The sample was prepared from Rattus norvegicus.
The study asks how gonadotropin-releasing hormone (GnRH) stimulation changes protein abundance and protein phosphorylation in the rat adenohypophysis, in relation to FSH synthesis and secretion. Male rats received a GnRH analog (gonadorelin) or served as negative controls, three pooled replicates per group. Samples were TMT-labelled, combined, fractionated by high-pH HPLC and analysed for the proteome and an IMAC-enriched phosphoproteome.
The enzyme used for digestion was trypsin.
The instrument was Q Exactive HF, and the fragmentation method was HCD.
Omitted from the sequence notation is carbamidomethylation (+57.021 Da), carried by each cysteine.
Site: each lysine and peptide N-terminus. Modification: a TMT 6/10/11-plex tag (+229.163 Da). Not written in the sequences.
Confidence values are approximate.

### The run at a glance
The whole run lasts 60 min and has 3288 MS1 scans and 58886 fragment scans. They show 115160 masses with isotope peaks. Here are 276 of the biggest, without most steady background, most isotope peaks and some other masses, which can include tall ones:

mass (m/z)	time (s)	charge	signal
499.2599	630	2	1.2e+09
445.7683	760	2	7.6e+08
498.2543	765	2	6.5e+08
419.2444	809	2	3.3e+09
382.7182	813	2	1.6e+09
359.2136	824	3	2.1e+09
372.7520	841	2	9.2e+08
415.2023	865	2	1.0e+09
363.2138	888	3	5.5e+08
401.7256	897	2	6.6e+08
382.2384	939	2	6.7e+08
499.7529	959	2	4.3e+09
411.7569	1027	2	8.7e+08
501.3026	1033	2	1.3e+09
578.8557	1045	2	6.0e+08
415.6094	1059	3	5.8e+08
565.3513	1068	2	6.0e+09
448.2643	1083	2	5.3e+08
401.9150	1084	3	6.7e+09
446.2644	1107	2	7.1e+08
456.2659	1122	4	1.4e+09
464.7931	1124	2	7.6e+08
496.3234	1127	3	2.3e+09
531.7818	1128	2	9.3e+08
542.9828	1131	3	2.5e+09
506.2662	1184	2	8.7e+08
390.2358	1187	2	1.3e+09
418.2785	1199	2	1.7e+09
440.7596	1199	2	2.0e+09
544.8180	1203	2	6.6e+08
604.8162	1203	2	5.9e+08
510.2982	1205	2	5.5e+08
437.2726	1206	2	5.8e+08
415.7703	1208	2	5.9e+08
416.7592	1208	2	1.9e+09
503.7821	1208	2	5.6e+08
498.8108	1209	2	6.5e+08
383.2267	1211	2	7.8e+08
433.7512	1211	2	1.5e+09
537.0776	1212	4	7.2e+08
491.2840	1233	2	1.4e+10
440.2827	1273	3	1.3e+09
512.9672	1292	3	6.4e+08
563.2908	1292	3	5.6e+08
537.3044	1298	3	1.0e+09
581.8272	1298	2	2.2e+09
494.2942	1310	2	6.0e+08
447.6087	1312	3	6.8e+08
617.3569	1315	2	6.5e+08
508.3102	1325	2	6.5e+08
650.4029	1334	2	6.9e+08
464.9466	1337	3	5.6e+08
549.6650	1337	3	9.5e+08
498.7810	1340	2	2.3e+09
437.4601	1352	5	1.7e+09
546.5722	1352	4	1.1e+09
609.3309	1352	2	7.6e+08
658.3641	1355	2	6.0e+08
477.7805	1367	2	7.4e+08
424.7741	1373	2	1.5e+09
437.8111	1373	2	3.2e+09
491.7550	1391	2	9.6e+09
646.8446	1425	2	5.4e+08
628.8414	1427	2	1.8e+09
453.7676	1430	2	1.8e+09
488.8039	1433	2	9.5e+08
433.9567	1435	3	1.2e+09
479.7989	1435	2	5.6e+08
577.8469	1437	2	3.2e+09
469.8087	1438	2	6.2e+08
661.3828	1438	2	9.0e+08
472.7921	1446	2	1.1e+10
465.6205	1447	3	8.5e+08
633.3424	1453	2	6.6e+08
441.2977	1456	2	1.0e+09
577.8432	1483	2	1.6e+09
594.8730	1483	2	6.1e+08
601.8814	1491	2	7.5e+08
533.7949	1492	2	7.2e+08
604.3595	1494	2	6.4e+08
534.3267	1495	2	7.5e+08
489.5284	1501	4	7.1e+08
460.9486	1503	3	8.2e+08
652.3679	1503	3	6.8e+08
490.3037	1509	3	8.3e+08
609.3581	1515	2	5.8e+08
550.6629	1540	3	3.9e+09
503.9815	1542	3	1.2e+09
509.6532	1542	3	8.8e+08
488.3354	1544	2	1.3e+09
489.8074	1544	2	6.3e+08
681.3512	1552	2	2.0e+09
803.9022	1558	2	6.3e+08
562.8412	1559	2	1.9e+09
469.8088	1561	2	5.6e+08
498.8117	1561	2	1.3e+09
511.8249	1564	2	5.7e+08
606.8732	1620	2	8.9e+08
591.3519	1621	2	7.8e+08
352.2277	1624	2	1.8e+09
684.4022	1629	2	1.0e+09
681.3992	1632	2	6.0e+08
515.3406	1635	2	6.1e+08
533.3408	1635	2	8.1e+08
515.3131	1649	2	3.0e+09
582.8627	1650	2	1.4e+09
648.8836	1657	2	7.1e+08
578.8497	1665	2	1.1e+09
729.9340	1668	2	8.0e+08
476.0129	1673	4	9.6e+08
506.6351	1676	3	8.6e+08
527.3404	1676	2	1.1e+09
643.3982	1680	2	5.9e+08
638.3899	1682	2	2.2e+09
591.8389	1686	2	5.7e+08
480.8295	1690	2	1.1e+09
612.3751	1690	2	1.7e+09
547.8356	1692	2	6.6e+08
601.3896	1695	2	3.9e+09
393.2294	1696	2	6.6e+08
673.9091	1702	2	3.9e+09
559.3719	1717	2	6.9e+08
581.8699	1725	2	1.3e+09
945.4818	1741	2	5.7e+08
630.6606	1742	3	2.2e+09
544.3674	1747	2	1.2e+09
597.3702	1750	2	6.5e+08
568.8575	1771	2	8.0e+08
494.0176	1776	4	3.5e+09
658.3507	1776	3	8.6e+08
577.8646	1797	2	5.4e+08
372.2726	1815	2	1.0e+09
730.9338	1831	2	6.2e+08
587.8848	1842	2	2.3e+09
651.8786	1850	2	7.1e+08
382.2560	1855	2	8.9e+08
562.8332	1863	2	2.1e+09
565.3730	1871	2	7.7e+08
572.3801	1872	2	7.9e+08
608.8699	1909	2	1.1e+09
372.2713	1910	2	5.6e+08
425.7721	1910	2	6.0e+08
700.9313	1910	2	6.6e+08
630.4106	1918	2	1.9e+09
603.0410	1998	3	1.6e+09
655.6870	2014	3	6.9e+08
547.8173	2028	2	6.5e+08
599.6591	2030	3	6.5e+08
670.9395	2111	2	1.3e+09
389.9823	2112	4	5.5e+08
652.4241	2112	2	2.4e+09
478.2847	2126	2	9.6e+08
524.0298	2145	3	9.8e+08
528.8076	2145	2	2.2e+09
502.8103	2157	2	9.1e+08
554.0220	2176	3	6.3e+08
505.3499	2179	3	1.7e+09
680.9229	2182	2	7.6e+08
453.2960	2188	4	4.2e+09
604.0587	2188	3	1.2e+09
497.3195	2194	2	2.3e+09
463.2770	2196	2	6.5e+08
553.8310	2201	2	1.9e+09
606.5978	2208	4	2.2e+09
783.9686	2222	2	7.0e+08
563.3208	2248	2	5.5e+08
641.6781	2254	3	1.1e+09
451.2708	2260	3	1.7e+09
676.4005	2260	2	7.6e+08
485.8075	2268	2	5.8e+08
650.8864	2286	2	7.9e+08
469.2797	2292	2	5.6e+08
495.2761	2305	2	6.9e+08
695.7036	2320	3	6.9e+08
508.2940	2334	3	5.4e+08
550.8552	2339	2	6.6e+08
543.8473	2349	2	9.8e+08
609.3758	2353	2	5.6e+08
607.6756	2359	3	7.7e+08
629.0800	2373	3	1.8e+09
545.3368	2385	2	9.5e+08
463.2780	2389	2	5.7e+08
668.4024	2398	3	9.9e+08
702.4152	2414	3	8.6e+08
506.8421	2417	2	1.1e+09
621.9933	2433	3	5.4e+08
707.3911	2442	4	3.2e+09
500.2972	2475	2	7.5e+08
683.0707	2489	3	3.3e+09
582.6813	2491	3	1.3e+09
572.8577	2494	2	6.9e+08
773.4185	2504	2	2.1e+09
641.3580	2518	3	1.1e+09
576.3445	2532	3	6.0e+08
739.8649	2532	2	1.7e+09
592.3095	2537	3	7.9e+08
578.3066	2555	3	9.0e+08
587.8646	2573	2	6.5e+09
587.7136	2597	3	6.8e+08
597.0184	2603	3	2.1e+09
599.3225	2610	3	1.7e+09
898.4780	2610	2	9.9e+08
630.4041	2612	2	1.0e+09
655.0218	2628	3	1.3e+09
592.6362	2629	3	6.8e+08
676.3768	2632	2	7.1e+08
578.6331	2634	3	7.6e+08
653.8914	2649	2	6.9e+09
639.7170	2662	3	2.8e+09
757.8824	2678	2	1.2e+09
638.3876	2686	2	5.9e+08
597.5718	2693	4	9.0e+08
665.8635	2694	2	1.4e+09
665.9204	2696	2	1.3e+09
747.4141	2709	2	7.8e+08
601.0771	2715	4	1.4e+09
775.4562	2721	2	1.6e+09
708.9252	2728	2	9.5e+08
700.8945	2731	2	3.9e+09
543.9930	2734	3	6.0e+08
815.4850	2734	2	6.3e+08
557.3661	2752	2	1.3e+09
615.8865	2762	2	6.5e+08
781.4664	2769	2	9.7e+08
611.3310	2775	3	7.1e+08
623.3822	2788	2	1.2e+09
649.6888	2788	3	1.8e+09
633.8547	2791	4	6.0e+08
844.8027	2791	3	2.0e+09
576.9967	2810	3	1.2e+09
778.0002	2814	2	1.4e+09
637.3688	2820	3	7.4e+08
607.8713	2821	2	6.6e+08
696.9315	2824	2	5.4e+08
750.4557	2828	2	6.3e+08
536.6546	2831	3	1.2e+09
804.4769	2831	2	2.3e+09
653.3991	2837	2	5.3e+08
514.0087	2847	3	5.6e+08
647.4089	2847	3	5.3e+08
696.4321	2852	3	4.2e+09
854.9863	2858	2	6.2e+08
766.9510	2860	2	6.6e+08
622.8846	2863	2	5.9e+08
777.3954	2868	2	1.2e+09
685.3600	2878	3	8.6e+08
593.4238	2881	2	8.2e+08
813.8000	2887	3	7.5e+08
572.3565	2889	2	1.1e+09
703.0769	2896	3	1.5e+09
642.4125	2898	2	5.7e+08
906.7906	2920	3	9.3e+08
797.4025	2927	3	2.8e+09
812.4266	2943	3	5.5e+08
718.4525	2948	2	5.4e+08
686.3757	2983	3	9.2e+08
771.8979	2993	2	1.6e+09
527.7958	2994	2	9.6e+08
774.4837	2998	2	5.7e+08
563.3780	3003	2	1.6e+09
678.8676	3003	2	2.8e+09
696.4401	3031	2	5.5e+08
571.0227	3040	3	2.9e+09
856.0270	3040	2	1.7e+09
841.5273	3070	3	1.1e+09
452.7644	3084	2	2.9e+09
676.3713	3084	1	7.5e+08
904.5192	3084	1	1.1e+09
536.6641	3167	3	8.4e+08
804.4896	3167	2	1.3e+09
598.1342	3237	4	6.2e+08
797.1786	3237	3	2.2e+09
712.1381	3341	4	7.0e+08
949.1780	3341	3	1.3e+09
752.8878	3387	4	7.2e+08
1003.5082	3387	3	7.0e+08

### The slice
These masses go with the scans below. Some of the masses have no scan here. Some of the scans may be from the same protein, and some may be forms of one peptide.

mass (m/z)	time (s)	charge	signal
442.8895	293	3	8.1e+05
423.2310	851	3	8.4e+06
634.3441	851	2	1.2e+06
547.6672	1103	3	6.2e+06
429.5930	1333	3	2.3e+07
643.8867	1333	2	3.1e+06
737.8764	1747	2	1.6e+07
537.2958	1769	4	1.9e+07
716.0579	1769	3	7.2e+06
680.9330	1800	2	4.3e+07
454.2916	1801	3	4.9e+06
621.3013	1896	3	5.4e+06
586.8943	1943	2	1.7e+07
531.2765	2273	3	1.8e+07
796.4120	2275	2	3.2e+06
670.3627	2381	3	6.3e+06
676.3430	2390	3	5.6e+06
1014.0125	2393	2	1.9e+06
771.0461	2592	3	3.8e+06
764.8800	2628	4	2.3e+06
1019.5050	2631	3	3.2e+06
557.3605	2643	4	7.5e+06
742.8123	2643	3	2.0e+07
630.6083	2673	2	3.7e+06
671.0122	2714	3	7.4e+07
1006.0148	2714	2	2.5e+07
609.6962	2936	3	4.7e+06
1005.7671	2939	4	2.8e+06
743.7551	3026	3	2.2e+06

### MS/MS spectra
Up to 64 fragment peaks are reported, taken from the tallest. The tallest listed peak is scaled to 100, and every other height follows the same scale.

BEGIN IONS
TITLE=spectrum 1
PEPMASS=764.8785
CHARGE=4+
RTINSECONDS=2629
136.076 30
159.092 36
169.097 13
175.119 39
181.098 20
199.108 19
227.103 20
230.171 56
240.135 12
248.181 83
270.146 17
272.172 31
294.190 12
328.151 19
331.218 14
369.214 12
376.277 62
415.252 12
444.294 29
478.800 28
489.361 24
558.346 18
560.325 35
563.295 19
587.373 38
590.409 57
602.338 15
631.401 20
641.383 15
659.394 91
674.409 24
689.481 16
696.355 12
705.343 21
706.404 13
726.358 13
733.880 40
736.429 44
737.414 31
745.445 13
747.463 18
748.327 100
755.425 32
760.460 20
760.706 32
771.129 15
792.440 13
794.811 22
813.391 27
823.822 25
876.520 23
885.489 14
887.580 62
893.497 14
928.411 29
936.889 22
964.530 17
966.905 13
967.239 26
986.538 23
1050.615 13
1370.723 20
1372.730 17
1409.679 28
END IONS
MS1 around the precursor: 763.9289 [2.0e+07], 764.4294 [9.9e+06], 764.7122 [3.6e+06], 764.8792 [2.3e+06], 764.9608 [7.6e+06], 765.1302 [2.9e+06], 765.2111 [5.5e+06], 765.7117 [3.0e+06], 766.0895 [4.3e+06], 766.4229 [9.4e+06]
Candidate sequences:
- AATSVPETPTAVPAASSSSWDSYYQPR via the M+1 peak (high, 90%)
What each peak is:
Imm-Y	136.08
Imm-W	159.09
y1	175.12
intact tag	230.17
internal PAA	240.14
internal PTA	270.15
y2	272.17
internal PET	328.15
internal PTAV	369.21
b4	560.33
y4	563.30
a5	631.40
b5-H2O	641.38
b5	659.39
y5	726.36
y6	813.39
b7	885.49
y7	928.41
b8	986.54

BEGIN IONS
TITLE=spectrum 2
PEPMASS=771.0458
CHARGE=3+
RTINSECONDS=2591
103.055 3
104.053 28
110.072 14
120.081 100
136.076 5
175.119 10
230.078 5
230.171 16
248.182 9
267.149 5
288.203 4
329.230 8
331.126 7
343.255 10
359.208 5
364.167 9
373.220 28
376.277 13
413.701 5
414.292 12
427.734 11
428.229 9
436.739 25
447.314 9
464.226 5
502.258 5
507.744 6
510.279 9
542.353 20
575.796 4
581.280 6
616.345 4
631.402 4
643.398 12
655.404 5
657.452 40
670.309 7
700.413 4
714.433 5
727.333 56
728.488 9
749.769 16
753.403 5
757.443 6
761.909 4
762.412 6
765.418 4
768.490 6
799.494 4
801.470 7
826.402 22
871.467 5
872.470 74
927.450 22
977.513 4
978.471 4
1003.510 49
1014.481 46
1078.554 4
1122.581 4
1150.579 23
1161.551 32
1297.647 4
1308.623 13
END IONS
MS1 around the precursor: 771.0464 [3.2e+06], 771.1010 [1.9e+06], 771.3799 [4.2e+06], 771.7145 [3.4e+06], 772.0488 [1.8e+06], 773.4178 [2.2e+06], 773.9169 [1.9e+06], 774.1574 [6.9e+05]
Candidate sequences:
- LAQTNDMFFSTVGCHPTR (very high, 99%)
What each peak is:
Imm-M	104.05
Imm-H	110.07
Imm-F	120.08
y1	175.12
internal ND	230.08
intact tag	230.17
internal TND	331.13
b1	343.26
y6 2+	364.17
y3	373.22
y7 2+	413.70
b2	414.29
y8 2+	464.23
y9 2+	507.74
y4	510.28
b3	542.35
y10 2+	581.28
b4	643.40
y5	670.31
y6	727.33
b5	757.44
y7	826.40
b6	872.47
y8	927.45
b7	1003.51
y9	1014.48
a8	1122.58
b8	1150.58
y10	1161.55
b9	1297.65
y11	1308.62

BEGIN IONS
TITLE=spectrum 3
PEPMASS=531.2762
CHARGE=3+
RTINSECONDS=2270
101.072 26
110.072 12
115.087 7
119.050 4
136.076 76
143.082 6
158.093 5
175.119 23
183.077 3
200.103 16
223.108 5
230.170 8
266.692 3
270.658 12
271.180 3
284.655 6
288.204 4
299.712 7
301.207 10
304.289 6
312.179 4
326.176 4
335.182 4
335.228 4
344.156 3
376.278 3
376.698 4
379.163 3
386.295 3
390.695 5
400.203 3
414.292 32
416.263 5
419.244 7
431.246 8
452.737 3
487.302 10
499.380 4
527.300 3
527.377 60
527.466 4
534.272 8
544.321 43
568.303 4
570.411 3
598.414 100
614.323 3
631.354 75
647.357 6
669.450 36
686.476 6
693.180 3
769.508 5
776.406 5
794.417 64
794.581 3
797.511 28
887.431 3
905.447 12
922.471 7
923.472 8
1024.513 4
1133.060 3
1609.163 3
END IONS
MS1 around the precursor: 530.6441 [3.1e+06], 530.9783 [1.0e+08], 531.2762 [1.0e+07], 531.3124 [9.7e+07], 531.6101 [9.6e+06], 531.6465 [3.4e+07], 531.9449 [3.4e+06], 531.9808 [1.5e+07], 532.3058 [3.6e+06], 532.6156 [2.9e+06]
Candidate sequences:
- NSHTEFLDIMR (high, 95%)
What each peak is:
Imm-H	110.07
y1-NH3	158.09
y1	175.12
intact tag	230.17
b3 2+	284.66
b4-H2O 2+	326.18
b4 2+	335.18
b5-H2O 2+	390.70
y3	419.24
b2	431.25
y4	534.27
b3	568.30
y5	647.36
y6-H2O	776.41
y6	794.42
y7-H2O	905.45
y7	923.47
y8	1024.51
Probable co-eluting peptide: ALIAAQYSGAQIR [z=3] - y2 288.20, b2 414.29, y3 416.26, y4 487.30, b3 527.38, y5 544.32, b4 598.41, y6 631.35, b5 669.45, b6 797.51, y8 922.47

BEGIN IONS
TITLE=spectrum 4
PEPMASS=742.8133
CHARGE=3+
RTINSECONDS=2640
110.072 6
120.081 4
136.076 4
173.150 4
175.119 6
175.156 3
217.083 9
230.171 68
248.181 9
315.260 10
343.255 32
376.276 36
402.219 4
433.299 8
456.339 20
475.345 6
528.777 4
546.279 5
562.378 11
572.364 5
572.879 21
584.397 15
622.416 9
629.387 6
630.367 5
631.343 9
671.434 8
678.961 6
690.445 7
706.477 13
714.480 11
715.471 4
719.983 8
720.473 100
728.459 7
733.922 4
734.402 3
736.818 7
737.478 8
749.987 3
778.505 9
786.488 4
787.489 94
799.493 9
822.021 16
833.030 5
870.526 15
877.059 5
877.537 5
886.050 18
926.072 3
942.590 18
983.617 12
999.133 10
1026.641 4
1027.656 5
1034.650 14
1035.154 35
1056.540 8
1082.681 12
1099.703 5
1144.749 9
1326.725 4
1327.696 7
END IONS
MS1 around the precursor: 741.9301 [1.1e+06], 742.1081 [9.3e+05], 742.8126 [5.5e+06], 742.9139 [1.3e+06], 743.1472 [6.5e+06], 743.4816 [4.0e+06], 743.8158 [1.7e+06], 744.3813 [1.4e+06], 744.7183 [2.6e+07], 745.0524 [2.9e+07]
Candidate sequences:
- LLQSGAALVKPGASVK (very high, 99%)
What each peak is:
intact tag	230.17
a1	315.26
b1	343.26
y1	376.28
b2	456.34
y2	475.35
y3	562.38
y7 2+	572.88
b3	584.40
y8 2+	622.42
b4	671.43
y9 2+	678.96
y5	690.45
y10 2+	714.48
b10 2+	720.47
b5	728.46
prec-H2O 3+	736.82
y11 2+	749.99
y12 2+	778.51
y6	787.49
b6	799.49
y13 2+	822.02
b13 2+	833.03
b7	870.53
y14-NH3 2+	877.54
y14 2+	886.05
b15 2+	926.07
y15 2+	942.59
b8	983.62
b9	1082.68
y7	1144.75

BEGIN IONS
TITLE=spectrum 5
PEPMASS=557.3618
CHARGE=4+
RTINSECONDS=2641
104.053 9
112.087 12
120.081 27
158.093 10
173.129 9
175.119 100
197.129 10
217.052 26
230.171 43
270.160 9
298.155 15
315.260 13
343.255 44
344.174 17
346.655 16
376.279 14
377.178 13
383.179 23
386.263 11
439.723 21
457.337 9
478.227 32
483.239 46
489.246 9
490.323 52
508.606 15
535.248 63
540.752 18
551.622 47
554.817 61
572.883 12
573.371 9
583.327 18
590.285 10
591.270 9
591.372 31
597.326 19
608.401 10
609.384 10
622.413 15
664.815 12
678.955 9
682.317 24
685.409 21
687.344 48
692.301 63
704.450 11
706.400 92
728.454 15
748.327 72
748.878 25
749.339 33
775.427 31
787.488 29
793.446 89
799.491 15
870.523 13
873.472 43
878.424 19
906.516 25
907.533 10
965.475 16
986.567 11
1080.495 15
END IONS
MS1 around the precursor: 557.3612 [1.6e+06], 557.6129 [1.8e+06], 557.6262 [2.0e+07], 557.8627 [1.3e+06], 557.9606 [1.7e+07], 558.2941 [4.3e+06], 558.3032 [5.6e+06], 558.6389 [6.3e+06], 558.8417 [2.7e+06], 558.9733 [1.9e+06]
Same neutral mass as scan 4, in a different charge state and at about the same time. Shared peaks include scan 4's b5, b6, b7, y1, y6, y7 2+, y8 2+ and y9 2+.
Candidate sequences:
- LLQSGAALVKPGASVK (high, 90%)
What each peak is:
intact tag	230.17
a1	315.26
b1	343.26
y1	376.28
y2-H2O	457.34
y7 2+	572.88
y8 2+	622.41
y9 2+	678.96
b5	728.45
y6	787.49
b6	799.49
b7	870.52

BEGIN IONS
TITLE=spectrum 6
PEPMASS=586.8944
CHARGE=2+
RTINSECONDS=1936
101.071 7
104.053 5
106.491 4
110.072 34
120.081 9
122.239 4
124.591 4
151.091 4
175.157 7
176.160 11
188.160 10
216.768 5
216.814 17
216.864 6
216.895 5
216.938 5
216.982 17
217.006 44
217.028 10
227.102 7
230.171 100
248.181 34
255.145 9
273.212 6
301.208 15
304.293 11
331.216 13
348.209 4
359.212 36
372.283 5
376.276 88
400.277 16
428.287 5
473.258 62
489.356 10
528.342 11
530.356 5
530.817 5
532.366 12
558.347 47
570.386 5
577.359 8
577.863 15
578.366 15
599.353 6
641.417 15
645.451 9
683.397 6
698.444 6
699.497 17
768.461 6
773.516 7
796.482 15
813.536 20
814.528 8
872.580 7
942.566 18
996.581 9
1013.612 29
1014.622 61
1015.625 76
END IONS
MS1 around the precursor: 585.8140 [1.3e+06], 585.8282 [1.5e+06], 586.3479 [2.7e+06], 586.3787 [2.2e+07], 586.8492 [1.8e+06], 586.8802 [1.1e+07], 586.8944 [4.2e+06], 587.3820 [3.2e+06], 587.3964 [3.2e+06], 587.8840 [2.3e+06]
Candidate sequences:
- AVQIGVK (very high, 99%)
What each peak is:
Imm-Q	101.07
intact tag	230.17
a1	273.21
b1	301.21
a2	372.28
y1	376.28
b2	400.28
b3	528.34
y3	532.37
b4	641.42
y4	645.45
b5	698.44
y5	773.52
y6	872.58

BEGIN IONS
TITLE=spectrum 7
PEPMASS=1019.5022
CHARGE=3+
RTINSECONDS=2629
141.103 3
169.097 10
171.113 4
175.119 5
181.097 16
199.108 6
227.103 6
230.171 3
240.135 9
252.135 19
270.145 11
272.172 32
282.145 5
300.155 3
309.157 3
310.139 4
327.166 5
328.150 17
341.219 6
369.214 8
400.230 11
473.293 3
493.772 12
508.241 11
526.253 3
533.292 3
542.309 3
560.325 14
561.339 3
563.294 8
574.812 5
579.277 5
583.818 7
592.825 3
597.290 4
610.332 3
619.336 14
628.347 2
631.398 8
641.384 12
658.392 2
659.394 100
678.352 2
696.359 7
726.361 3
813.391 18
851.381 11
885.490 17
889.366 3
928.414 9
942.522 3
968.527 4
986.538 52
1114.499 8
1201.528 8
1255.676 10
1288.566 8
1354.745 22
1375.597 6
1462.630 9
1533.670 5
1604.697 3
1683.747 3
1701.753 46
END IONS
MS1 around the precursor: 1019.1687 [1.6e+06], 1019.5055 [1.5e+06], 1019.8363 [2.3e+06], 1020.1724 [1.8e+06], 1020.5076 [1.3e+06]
Candidate sequences:
- AATSVPETPTAVPAASSSSWDSYYQPR via the M+1 peak (very high, 99%)
What each peak is:
internal PA-CO	141.10
internal PA	169.10
internal AV	171.11
y1	175.12
internal TP-H2O	181.10
internal TP	199.11
internal PE	227.10
intact tag	230.17
internal PAA	240.14
internal PTA-H2O	252.14
internal PTA	270.15
y2	272.17
internal TPT-H2O	282.15
internal TPT	300.16
internal PET-H2O	310.14
internal PAAS	327.17
internal PET	328.15
internal PTAV	369.21
y3	400.23
b3	473.29
internal PETPT	526.25
b4-H2O	542.31
b4	560.33
y4	563.29
internal PETPTA	597.29
a5	631.40
b5-H2O	641.38
b5	659.39
y5	726.36
y6	813.39
y15 2+	851.38
b7	885.49
y7	928.41
b8-H2O	968.53
b8	986.54
y8	1114.50
y9	1201.53
b11	1255.68
y10	1288.57
b12	1354.75
y11	1375.60
y12	1462.63
y13	1533.67
y14	1604.70
y15-H2O	1683.75
y15	1701.75

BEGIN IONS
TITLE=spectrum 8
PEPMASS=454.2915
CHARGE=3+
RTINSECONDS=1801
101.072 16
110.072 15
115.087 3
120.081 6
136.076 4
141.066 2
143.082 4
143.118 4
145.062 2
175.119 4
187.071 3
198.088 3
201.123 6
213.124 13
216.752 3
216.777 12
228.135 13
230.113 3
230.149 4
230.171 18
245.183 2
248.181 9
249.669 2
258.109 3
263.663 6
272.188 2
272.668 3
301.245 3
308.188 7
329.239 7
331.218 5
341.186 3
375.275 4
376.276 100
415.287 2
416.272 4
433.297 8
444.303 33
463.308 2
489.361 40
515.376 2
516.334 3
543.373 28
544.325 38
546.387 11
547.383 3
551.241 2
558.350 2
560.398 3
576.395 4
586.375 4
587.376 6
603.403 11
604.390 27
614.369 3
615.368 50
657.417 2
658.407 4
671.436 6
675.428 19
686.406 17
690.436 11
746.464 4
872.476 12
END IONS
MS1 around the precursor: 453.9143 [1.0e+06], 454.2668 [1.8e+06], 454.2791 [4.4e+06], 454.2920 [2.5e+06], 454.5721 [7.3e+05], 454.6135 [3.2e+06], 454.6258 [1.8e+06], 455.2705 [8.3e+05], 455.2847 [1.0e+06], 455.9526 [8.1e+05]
Candidate sequences:
- TIVQSGGIK (very high, 99%)
What each peak is:
Imm-Q	101.07
internal GGI	228.14
intact tag	230.17
y2 2+	245.18
b1	331.22
y1	376.28
b2	444.30
y2	489.36
a3	515.38
b3	543.37
y3	546.39
y4-NH3	586.38
y4	603.40
b4	671.44
y5	690.44
Probable co-eluting peptide: VSQAAADLK [z=3] - b2 416.27, y3 604.39, b4 615.37, y4 675.43, b5 686.41, y5 746.46

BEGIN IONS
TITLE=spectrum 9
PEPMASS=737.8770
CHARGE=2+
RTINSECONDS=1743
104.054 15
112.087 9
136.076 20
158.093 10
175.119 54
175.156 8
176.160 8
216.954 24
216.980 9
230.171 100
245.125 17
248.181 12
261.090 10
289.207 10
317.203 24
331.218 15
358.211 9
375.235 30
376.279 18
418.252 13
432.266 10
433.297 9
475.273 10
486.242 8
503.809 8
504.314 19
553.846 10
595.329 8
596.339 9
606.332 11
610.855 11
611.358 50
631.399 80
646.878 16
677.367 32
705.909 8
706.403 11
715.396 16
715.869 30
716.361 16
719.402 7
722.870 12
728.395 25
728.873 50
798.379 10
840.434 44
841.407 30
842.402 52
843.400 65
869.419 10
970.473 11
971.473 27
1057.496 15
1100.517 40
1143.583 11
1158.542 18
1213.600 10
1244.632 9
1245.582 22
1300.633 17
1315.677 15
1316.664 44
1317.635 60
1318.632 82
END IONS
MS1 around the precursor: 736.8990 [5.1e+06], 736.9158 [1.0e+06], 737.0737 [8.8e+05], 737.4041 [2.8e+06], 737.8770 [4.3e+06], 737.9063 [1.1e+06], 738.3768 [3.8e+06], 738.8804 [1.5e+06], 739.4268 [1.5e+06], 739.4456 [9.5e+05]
Candidate sequences:
- STSTAYMELSR (very high, 99%)
What each peak is:
Imm-M	104.05
Imm-R-NH3	112.09
Imm-Y	136.08
y1-NH3	158.09
y1	175.12
intact tag	230.17
y2-NH3	245.13
a1	289.21
b1	317.20
y3-NH3	358.21
y3	375.24
b2	418.25
b4	606.33
b5	677.37
prec-H2O 2+	728.87
y6	798.38
b6	840.43
y7	869.42
y8	970.47
b7	971.47
y9	1057.50
b8	1100.52
y10	1158.54
b9	1213.60
b10	1300.63

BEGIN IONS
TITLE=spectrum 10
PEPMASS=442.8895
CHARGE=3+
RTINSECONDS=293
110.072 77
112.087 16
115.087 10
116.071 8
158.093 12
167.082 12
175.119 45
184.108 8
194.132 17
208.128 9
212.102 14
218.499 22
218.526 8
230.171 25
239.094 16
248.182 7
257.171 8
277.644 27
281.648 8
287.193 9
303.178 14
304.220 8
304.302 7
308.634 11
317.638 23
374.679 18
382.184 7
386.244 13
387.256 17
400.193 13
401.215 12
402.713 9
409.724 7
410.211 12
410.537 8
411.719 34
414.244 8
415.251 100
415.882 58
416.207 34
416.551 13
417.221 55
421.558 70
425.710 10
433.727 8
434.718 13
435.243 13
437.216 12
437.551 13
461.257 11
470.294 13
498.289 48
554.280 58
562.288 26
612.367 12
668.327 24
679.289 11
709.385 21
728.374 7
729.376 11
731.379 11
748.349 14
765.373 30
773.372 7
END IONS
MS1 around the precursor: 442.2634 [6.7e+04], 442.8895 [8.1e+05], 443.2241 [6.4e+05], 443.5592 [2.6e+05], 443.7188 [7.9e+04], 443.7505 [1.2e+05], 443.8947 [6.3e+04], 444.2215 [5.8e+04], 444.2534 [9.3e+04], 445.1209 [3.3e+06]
Candidate sequences:
- GQM(ox)PNHNQR (very high, 99%)
What each peak is:
Imm-H	110.07
Imm-R-NH3	112.09
y1-NH3	158.09
y1	175.12
internal PN-CO	184.11
internal PN	212.10
intact tag	230.17
y4 2+	277.64
b1	287.19
y2	303.18
y6-NH3 2+	374.68
a2	387.26
y3-NH3	400.19
b2	415.25
y3	417.22
prec-CH4SO 3+	421.56
prec-NH3 3+	437.22
prec-NH3 3+ iso1	437.55
b3-CH4SO	498.29
y4	554.28
b3	562.29
y5	668.33
b5-CH4SO	709.39
y6-NH3	748.35
y6	765.37
b5	773.37

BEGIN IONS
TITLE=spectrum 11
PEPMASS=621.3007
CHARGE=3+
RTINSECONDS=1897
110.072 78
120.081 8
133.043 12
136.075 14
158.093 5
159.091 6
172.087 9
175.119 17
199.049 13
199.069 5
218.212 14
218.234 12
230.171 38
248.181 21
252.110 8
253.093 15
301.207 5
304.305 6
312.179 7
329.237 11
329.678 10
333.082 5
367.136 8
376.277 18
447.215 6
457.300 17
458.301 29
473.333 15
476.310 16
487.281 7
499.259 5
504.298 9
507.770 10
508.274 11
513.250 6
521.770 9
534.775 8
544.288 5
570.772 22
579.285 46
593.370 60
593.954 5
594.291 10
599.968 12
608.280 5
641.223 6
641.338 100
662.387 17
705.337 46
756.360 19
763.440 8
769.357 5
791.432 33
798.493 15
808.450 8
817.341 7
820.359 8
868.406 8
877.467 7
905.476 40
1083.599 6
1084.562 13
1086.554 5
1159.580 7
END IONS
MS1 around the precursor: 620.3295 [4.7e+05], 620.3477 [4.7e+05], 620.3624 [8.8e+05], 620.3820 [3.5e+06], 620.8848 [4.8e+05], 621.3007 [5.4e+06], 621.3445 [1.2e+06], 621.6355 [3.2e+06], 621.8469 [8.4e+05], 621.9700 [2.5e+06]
Candidate sequences:
- VFWENHDPTQGM(ox)R (very high, 99%)
What each peak is:
Imm-H	110.07
Imm-F	120.08
y1-NH3	158.09
Imm-W	159.09
y1	175.12
intact tag	230.17
b1	329.24
internal NHD	367.14
b2-H2O	458.30
b2	476.31
b6 2+	521.77
y5-CH4SO	544.29
b7-NH3 2+	570.77
b7 2+	579.29
prec-CH4SO 3+	599.97
y5	608.28
y6-CH4SO	641.34
b3	662.39
y6	705.34
y7-CH4SO	756.36
a4	763.44
b4	791.43
y7	820.36
b5	905.48

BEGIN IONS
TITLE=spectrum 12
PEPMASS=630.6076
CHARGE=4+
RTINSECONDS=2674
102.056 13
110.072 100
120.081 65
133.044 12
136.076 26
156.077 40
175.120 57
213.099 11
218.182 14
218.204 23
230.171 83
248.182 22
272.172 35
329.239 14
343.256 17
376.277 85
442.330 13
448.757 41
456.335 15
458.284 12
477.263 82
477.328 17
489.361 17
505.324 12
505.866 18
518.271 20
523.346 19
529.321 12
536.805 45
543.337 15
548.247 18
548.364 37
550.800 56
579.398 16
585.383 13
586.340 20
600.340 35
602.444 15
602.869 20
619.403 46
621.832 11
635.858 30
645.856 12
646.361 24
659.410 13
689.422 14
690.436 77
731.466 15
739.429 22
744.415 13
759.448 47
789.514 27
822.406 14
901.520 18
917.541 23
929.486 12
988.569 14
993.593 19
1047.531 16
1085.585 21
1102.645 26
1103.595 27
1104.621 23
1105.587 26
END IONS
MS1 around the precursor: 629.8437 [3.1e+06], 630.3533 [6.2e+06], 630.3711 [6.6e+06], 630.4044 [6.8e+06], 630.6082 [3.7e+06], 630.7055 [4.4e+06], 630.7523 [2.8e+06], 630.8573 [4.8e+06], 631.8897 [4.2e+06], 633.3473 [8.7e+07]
Candidate sequences:
- DLPGTESICLNIKDEK (high, 85%)
- none of these (very low, 15%)
What each peak is:
Imm-E	102.06
Imm-C(cam)	133.04
intact tag	230.17
y1	376.28
b2	458.28
y2	505.32
y6 2+	602.87
y7 2+	659.41
y8 2+	739.43
b7	929.49

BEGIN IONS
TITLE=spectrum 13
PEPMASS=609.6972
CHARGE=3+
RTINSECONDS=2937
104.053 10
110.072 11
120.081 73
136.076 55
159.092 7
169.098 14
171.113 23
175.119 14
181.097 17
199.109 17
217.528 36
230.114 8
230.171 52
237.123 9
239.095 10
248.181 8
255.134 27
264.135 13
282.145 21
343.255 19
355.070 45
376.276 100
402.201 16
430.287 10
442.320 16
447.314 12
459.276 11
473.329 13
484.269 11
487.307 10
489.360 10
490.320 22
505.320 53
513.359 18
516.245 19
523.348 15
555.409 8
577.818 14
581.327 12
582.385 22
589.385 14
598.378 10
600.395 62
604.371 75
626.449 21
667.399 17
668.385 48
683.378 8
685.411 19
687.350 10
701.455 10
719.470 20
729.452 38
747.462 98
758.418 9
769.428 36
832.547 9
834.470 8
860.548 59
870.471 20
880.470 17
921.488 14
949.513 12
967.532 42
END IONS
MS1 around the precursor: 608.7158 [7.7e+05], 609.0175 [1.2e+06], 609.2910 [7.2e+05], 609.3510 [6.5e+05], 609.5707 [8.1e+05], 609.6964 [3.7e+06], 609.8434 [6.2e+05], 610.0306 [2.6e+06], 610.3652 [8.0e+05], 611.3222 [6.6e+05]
Candidate sequences:
- LVASFIPTTYEK (very high, 99%)
What each peak is:
Imm-F	120.08
Imm-Y	136.08
internal VA	171.11
internal PT-H2O	181.10
internal PT	199.11
intact tag	230.17
b1	343.26
y1	376.28
b2	442.32
y6 2+	484.27
y2-H2O	487.31
y2	505.32
b3	513.36
b4-H2O	582.39
b4	600.40
y3	668.39
a5	719.47
b5-H2O	729.45
b5	747.46
y4	769.43
a6	832.55
b6	860.55
y5	870.47
y6-H2O	949.51
y6	967.53

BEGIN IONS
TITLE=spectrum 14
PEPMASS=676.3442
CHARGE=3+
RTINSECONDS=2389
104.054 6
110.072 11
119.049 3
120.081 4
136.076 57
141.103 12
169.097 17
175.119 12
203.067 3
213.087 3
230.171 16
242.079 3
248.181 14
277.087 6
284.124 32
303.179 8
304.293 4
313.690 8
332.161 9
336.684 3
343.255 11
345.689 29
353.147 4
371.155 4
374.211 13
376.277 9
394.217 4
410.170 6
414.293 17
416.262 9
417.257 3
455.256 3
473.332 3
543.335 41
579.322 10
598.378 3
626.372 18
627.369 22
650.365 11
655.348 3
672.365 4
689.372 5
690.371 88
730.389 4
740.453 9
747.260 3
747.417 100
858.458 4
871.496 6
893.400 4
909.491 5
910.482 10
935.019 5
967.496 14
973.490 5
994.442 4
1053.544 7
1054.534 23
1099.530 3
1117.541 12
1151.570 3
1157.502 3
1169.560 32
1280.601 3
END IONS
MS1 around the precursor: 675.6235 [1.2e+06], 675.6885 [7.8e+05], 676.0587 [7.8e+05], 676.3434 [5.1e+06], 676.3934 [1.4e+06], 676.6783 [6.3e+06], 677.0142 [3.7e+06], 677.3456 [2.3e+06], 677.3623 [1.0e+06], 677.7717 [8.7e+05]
Candidate sequences:
- LAEM(ox)PADSGYPAYLGAR (very high, 99%)
What each peak is:
Imm-M	104.05
Imm-Y	136.08
internal PA-CO	141.10
internal PA	169.10
y1	175.12
internal DS	203.07
intact tag	230.17
internal EM(ox)	277.09
internal PAD	284.12
y3	303.18
internal YPA	332.16
b1	343.26
internal PADS	371.16
y7 2+	374.21
b2	414.29
y4	416.26
b3	543.34
y5	579.32
b4-CH4SO	626.37
y6	650.37
b4-H2O	672.37
b4	690.37
y7-NH3	730.39
y7	747.42
b6	858.46
b7-CH4SO	909.49
y8	910.48
y9	967.50
b7	973.49
b9-CH4SO	1053.54
y10	1054.53
b9-H2O	1099.53
b9	1117.54
y11	1169.56
b10	1280.60

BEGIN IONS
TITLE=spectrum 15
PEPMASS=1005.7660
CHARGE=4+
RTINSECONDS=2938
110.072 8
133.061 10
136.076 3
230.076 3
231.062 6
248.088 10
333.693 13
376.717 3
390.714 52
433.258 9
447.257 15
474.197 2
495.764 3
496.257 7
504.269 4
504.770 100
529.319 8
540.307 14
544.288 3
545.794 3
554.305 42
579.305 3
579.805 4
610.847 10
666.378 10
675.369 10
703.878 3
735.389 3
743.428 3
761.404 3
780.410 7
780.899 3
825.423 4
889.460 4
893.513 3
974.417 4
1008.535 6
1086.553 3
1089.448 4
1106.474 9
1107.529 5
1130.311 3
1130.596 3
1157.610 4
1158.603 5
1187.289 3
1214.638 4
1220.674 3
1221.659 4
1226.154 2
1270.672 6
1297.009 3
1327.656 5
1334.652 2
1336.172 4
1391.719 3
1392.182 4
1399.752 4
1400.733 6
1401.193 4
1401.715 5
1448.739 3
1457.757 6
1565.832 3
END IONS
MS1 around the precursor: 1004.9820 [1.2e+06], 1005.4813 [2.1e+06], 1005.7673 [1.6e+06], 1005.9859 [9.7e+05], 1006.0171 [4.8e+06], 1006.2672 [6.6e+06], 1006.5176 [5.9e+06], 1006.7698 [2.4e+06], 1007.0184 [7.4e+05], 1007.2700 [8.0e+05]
Candidate sequences: unidentified

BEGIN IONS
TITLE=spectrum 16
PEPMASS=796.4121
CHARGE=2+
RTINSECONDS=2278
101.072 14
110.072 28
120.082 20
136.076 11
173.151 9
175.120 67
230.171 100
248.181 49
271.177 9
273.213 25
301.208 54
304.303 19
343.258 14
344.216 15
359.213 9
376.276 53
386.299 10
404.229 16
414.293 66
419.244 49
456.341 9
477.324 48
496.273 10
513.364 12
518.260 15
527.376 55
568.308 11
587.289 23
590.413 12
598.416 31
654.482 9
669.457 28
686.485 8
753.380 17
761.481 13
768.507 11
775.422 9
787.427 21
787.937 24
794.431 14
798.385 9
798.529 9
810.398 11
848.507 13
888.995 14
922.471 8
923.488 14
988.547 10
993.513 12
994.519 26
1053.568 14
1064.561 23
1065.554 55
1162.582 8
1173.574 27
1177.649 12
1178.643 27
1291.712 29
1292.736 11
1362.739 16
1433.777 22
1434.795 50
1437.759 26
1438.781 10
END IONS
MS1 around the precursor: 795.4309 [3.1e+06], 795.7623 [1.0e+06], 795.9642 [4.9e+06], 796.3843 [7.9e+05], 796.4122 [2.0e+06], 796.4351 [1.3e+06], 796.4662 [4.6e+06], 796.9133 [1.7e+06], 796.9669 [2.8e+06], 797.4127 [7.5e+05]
Same neutral mass as scan 3, at another charge and at about the same time. The peaks in common include scan 3's b3, y1, y3 and y6.
Candidate sequences:
- NSHTEFLDIMR (high, 95%)
What each peak is:
Imm-H	110.07
Imm-F	120.08
y1	175.12
intact tag	230.17
b1	344.22
y3	419.24
b3	568.31
b8 2+	587.29
y6	794.43
b5	798.39
b8	1173.57
Probable co-eluting peptide: ALIAAQYSGAQIR [z=2] - b2 414.29, b3 527.38, b4 598.42, y8 922.47, y9 993.51

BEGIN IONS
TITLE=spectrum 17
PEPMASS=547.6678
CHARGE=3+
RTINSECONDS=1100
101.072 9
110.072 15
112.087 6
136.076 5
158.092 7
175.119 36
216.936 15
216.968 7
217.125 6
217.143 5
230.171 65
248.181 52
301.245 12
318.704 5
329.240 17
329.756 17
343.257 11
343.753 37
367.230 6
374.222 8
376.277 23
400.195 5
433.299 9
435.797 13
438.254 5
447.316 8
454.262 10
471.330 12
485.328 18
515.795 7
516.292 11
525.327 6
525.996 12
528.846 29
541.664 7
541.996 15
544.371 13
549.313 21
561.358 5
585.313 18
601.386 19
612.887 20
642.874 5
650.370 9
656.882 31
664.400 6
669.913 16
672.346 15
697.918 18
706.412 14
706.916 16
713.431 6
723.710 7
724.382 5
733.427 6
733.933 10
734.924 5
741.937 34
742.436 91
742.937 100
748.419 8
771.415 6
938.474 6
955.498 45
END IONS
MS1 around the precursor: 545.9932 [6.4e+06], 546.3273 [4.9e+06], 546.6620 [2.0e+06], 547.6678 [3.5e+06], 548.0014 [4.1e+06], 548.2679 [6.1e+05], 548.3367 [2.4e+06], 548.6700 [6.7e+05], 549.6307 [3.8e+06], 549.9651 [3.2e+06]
Candidate sequences:
- VKPSVSPANQR (very high, 99%)
What each peak is:
Imm-Q	101.07
Imm-R-NH3	112.09
y1-NH3	158.09
y1	175.12
intact tag	230.17
a1	301.25
b1	329.24
b2 2+	343.75
y3-NH3	400.20
b4 2+	435.80
y10 3+	438.25
b5 2+	485.33
b6 2+	528.85
prec-H2O 3+	541.66
prec-NH3 3+	542.00
y5	585.31
b8 2+	612.89
y10 2+	656.88
b9 2+	669.91
y6	672.35
y7	771.42
y9-NH3	938.47
y9	955.50

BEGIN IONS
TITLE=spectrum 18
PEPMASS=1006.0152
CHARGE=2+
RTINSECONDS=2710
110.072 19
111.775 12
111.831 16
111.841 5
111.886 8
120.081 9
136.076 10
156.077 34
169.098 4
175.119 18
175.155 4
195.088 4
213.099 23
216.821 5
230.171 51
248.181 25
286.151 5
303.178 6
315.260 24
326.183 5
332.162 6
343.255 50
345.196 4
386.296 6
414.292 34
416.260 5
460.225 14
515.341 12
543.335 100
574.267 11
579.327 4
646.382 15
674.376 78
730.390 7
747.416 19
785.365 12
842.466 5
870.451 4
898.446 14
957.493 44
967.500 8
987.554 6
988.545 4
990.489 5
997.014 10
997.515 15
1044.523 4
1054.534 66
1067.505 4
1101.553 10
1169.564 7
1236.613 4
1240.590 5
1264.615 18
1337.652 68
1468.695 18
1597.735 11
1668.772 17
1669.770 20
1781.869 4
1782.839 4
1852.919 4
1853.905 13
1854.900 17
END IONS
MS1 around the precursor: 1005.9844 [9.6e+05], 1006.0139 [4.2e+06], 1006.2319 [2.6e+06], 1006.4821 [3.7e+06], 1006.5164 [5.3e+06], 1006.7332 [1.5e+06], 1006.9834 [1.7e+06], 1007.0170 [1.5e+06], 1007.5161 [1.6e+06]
Against scan 14, the neutral mass is about 15.99 Da lighter. Shared peaks include that scan's y1, y3, y4, y5, y7, y9, y10 and y11. Moved by the same mass: scan 14's b4 to 674.38, b6 to 842.47, b7 to 957.49, b9 to 1101.55, b10 to 1264.62.
Candidate sequences:
- LAEMPADSGYPAYLGAR (very high, 99%)
What each peak is:
Imm-Y	136.08
internal PA	169.10
y1	175.12
intact tag	230.17
y3-NH3	286.15
y3	303.18
a1	315.26
internal YPA	332.16
b1	343.26
a2	386.30
b2	414.29
y4	416.26
a3	515.34
b3	543.34
y5	579.33
a4	646.38
b4	674.38
y7-NH3	730.39
y7	747.42
b6	842.47
b7	957.49
y9	967.50
prec-H2O 2+	997.01
prec-H2O 2+ iso1	997.52
b8	1044.52
y10	1054.53
b9	1101.55
y11	1169.56
a10	1236.61
y12	1240.59
b10	1264.62
y13	1337.65
y14	1468.70
y15	1597.74
y16	1668.77
y16 iso1	1669.77

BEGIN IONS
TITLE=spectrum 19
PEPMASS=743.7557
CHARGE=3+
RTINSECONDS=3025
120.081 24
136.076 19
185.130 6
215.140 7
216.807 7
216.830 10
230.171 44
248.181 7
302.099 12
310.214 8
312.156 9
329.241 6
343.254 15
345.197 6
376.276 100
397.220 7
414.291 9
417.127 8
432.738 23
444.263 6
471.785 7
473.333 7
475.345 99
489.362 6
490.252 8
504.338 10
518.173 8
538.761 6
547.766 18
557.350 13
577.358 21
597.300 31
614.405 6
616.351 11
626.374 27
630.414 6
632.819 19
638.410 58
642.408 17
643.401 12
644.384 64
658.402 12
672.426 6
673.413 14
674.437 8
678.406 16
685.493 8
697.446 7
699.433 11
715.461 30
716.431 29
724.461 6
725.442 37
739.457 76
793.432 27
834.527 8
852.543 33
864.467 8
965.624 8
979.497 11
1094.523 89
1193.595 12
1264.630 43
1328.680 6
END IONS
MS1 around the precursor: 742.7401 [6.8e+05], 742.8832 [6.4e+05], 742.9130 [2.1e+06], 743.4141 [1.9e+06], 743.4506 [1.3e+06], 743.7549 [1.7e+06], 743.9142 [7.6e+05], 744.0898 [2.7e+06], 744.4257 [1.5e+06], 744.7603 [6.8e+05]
Candidate sequences:
- IAYTDADDVAILTYVK (very high, 99%)
What each peak is:
Imm-Y	136.08
internal AI	185.13
internal LT	215.14
intact tag	230.17
internal DAD	302.10
b1	343.25
y1	376.28
b2	414.29
internal DADD	417.13
y2	475.35
b3	577.36
y3	638.41
b4	678.41
y4	739.46
b5	793.43
y5-H2O	834.53
y5	852.54
b6	864.47
y6	965.62
b7	979.50
b8	1094.52
b9	1193.60
b10	1264.63

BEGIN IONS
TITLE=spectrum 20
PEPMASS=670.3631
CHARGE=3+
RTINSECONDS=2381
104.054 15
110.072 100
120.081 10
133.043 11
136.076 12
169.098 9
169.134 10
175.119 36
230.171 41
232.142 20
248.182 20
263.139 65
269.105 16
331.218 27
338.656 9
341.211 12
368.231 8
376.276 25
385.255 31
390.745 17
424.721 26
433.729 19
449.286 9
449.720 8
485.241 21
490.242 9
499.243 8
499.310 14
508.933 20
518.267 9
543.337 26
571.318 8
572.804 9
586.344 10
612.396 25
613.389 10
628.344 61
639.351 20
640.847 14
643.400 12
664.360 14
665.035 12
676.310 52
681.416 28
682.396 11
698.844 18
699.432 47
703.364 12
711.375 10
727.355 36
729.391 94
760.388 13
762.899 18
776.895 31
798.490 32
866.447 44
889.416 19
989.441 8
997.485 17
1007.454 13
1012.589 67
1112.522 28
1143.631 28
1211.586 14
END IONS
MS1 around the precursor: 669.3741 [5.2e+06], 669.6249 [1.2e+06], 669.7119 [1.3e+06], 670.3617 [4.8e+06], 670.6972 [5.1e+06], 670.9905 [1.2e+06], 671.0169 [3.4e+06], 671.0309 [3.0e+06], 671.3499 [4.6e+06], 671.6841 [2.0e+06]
Candidate sequences:
- TPALSVVDMHTGGEPLR (very high, 99%)
What each peak is:
Imm-M	104.05
Imm-H	110.07
internal PA	169.10
y1	175.12
intact tag	230.17
internal MH	269.11
b1	331.22
y3-NH3	368.23
y3	385.26
y8-H2O 2+	424.72
y8 2+	433.73
y9-H2O 2+	490.24
y9 2+	499.24
b3	499.31
y5	571.32
b4	612.40
y6	628.34
b10 2+	640.85
prec-H2O 3+	664.36
b5-H2O	681.42
b5	699.43
y7-H2O	711.38
y7	729.39
b6	798.49
y8	866.45
y9	997.49
b8	1012.59
y10	1112.52
b9	1143.63
y11	1211.59

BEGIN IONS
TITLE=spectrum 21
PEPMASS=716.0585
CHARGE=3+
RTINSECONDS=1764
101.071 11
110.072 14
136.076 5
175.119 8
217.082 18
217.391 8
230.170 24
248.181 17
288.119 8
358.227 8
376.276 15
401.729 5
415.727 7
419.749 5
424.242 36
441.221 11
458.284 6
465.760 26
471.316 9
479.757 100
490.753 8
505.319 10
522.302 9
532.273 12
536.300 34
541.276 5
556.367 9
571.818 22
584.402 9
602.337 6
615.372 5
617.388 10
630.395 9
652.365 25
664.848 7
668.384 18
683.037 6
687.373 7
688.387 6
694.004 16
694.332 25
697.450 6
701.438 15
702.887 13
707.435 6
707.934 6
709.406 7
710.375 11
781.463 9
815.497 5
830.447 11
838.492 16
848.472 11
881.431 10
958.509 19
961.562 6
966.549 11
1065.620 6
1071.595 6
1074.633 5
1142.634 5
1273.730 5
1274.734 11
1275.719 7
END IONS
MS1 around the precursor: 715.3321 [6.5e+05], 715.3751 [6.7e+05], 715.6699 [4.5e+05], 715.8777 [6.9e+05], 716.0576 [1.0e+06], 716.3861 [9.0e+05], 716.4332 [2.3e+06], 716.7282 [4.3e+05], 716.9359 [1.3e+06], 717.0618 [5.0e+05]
Candidate sequences:
- HVEDGNVTVQHAALSALR (very high, 99%)
What each peak is:
Imm-Q	101.07
Imm-H	110.07
y1	175.12
intact tag	230.17
y8 2+	419.75
b6 2+	441.22
b7 2+	490.75
b8-H2O 2+	532.27
b8 2+	541.28
y6	630.40
y7	701.44
b4	710.38
y8	838.49
b6	881.43
y9	966.55
y10	1065.62
Probable co-eluting peptide: QLLGSSPSGK [z=2] - y1 376.28, b2 471.32, b3 584.40, y4 617.39, y7 848.47, y9 1074.63

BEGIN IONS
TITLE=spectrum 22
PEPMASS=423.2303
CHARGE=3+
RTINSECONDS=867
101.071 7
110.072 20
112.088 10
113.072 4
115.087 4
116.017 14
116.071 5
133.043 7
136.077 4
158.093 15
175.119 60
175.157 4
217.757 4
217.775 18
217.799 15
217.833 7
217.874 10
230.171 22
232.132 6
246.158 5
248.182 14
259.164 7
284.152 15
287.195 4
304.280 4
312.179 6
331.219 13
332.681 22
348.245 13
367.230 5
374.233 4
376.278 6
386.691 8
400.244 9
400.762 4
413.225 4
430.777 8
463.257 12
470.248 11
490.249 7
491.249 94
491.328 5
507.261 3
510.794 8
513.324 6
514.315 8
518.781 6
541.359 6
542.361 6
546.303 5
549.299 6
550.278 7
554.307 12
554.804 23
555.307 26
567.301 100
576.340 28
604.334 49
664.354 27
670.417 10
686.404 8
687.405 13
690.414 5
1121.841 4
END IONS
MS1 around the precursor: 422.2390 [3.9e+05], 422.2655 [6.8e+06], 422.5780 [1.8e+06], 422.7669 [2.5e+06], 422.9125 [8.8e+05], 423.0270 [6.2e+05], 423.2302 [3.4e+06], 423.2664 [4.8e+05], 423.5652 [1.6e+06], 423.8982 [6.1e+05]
Candidate sequences:
- TCLPPGTHR (very high, 99%)
What each peak is:
Imm-H	110.07
Imm-R-NH3	112.09
Imm-C(cam)	133.04
y1-NH3	158.09
y1	175.12
intact tag	230.17
y5 2+	284.15
y2	312.18
b1	331.22
y6 2+	332.68
y3	413.23
a2	463.26
y4	470.25
b2	491.25
y5-NH3	550.28
y5	567.30
a3	576.34
b3	604.33
y6	664.35

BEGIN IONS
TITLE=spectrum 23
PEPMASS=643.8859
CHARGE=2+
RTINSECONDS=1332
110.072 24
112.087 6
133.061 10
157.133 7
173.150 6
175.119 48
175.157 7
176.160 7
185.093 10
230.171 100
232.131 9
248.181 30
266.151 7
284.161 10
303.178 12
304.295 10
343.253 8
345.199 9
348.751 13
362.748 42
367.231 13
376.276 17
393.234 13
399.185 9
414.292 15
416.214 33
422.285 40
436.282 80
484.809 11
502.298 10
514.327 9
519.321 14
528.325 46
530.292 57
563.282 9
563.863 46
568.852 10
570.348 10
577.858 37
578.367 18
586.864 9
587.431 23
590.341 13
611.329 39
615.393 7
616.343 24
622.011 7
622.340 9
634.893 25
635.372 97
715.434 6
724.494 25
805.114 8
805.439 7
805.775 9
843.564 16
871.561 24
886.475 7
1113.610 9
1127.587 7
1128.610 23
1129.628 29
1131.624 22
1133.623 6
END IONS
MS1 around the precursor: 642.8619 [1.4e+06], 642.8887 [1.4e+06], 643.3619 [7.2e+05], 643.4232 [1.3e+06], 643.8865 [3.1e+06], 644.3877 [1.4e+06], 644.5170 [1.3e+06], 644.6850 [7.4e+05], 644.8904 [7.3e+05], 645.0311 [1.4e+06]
Candidate sequences:
- KHFPSVN (very high, 98%)
What each peak is:
Imm-H	110.07
y1	133.06
intact tag	230.17
y2	232.13
internal PSV-H2O	266.15
internal PSV	284.16
y4-NH3	399.19
y4	416.21
b4 2+	484.81
b5-H2O 2+	519.32
b5 2+	528.33
y5	563.28
b6-H2O 2+	568.85
b6 2+	577.86
b1	587.43
prec-NH3 2+	635.37
b2	724.49
a3	843.56
b3	871.56

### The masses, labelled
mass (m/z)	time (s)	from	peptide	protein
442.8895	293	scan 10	GQM(ox)PNHNQR	Smpd3
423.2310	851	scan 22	TCLPPGTHR	Npepl1
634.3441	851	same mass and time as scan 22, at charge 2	TCLPPGTHR	Npepl1
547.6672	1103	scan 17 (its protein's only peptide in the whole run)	VKPSVSPANQR	Atf6 (rests on one peptide)
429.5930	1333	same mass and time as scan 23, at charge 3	KHFPSVN	Atp6v1a
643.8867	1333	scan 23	KHFPSVN	Atp6v1a
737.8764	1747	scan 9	STSTAYMELSR	Ig-like domain-containing protein (A0ABK0L975)
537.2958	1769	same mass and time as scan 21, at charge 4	HVEDGNVTVQHAALSALR	Rap1gds1
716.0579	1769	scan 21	HVEDGNVTVQHAALSALR	Rap1gds1
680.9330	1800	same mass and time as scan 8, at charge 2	TIVQSGGIK	Rap1gds1
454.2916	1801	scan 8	TIVQSGGIK	Rap1gds1
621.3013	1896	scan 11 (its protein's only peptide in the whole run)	VFWENHDPTQGM(ox)R	Msra (rests on one peptide)
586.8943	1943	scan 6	AVQIGVK	Tatdn1
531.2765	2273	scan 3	NSHTEFLDIMR	Tatdn1
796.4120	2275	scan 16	NSHTEFLDIMR	Tatdn1
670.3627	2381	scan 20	TPALSVVDMHTGGEPLR	L3hypdh
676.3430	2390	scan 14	LAEM(ox)PADSGYPAYLGAR	Atp6v1a
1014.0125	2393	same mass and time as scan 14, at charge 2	LAEM(ox)PADSGYPAYLGAR	Atp6v1a
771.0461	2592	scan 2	LAQTNDMFFSTVGCHPTR	Tatdn1
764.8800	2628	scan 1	AATSVPETPTAVPAASSSSWDSYYQPR via the M+1 peak	Abhd16a
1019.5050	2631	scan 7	AATSVPETPTAVPAASSSSWDSYYQPR via the M+1 peak	Abhd16a
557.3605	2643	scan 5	LLQSGAALVKPGASVK	Ig-like domain-containing protein (A0ABK0L975)
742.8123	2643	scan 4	LLQSGAALVKPGASVK	Ig-like domain-containing protein (A0ABK0L975)
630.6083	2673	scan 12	DLPGTESICLNIKDEK	Pnma8b
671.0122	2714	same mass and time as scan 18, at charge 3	LAEMPADSGYPAYLGAR	Atp6v1a
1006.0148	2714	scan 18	LAEMPADSGYPAYLGAR	Atp6v1a
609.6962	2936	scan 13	LVASFIPTTYEK	Smpd3
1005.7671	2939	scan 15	not assigned	-
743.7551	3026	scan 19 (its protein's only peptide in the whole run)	IAYTDADDVAILTYVK	Terf2ip (rests on one peptide)

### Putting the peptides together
- Scans 2, 3, 6 and 16: 3 peptides of Deoxyribonuclease TATDN1 (Tatdn1, A0A8I6AHP3). These scans cover residues 39-45, 63-80 and 152-162 of its 295 residues.
- Scans 4, 5 and 9: 2 peptides of Ig-like domain-containing protein (A0ABK0L975). These scans cover residues 4-19 and 75-85 of its 105 residues.
- Scans 8 and 21: 2 peptides of Rap1 GTPase-GDP dissociation stimulator 1 (Rap1gds1, A0A0G2K1D2). These scans cover residues 369-386 and 485-493 of its 607 residues.
- Scans 10 and 13: 2 peptides of Sphingomyelin phosphodiesterase 3 (Smpd3, D4A8L3). These scans cover residues 34-45 and 275-283 of its 655 residues.
- Scans 14, 18 and 23: 2 peptides of V-type proton ATPase catalytic subunit A (Atp6v1a, A0A1W2Q641). These scans cover residues 411-427 and 489-495 of its 663 residues.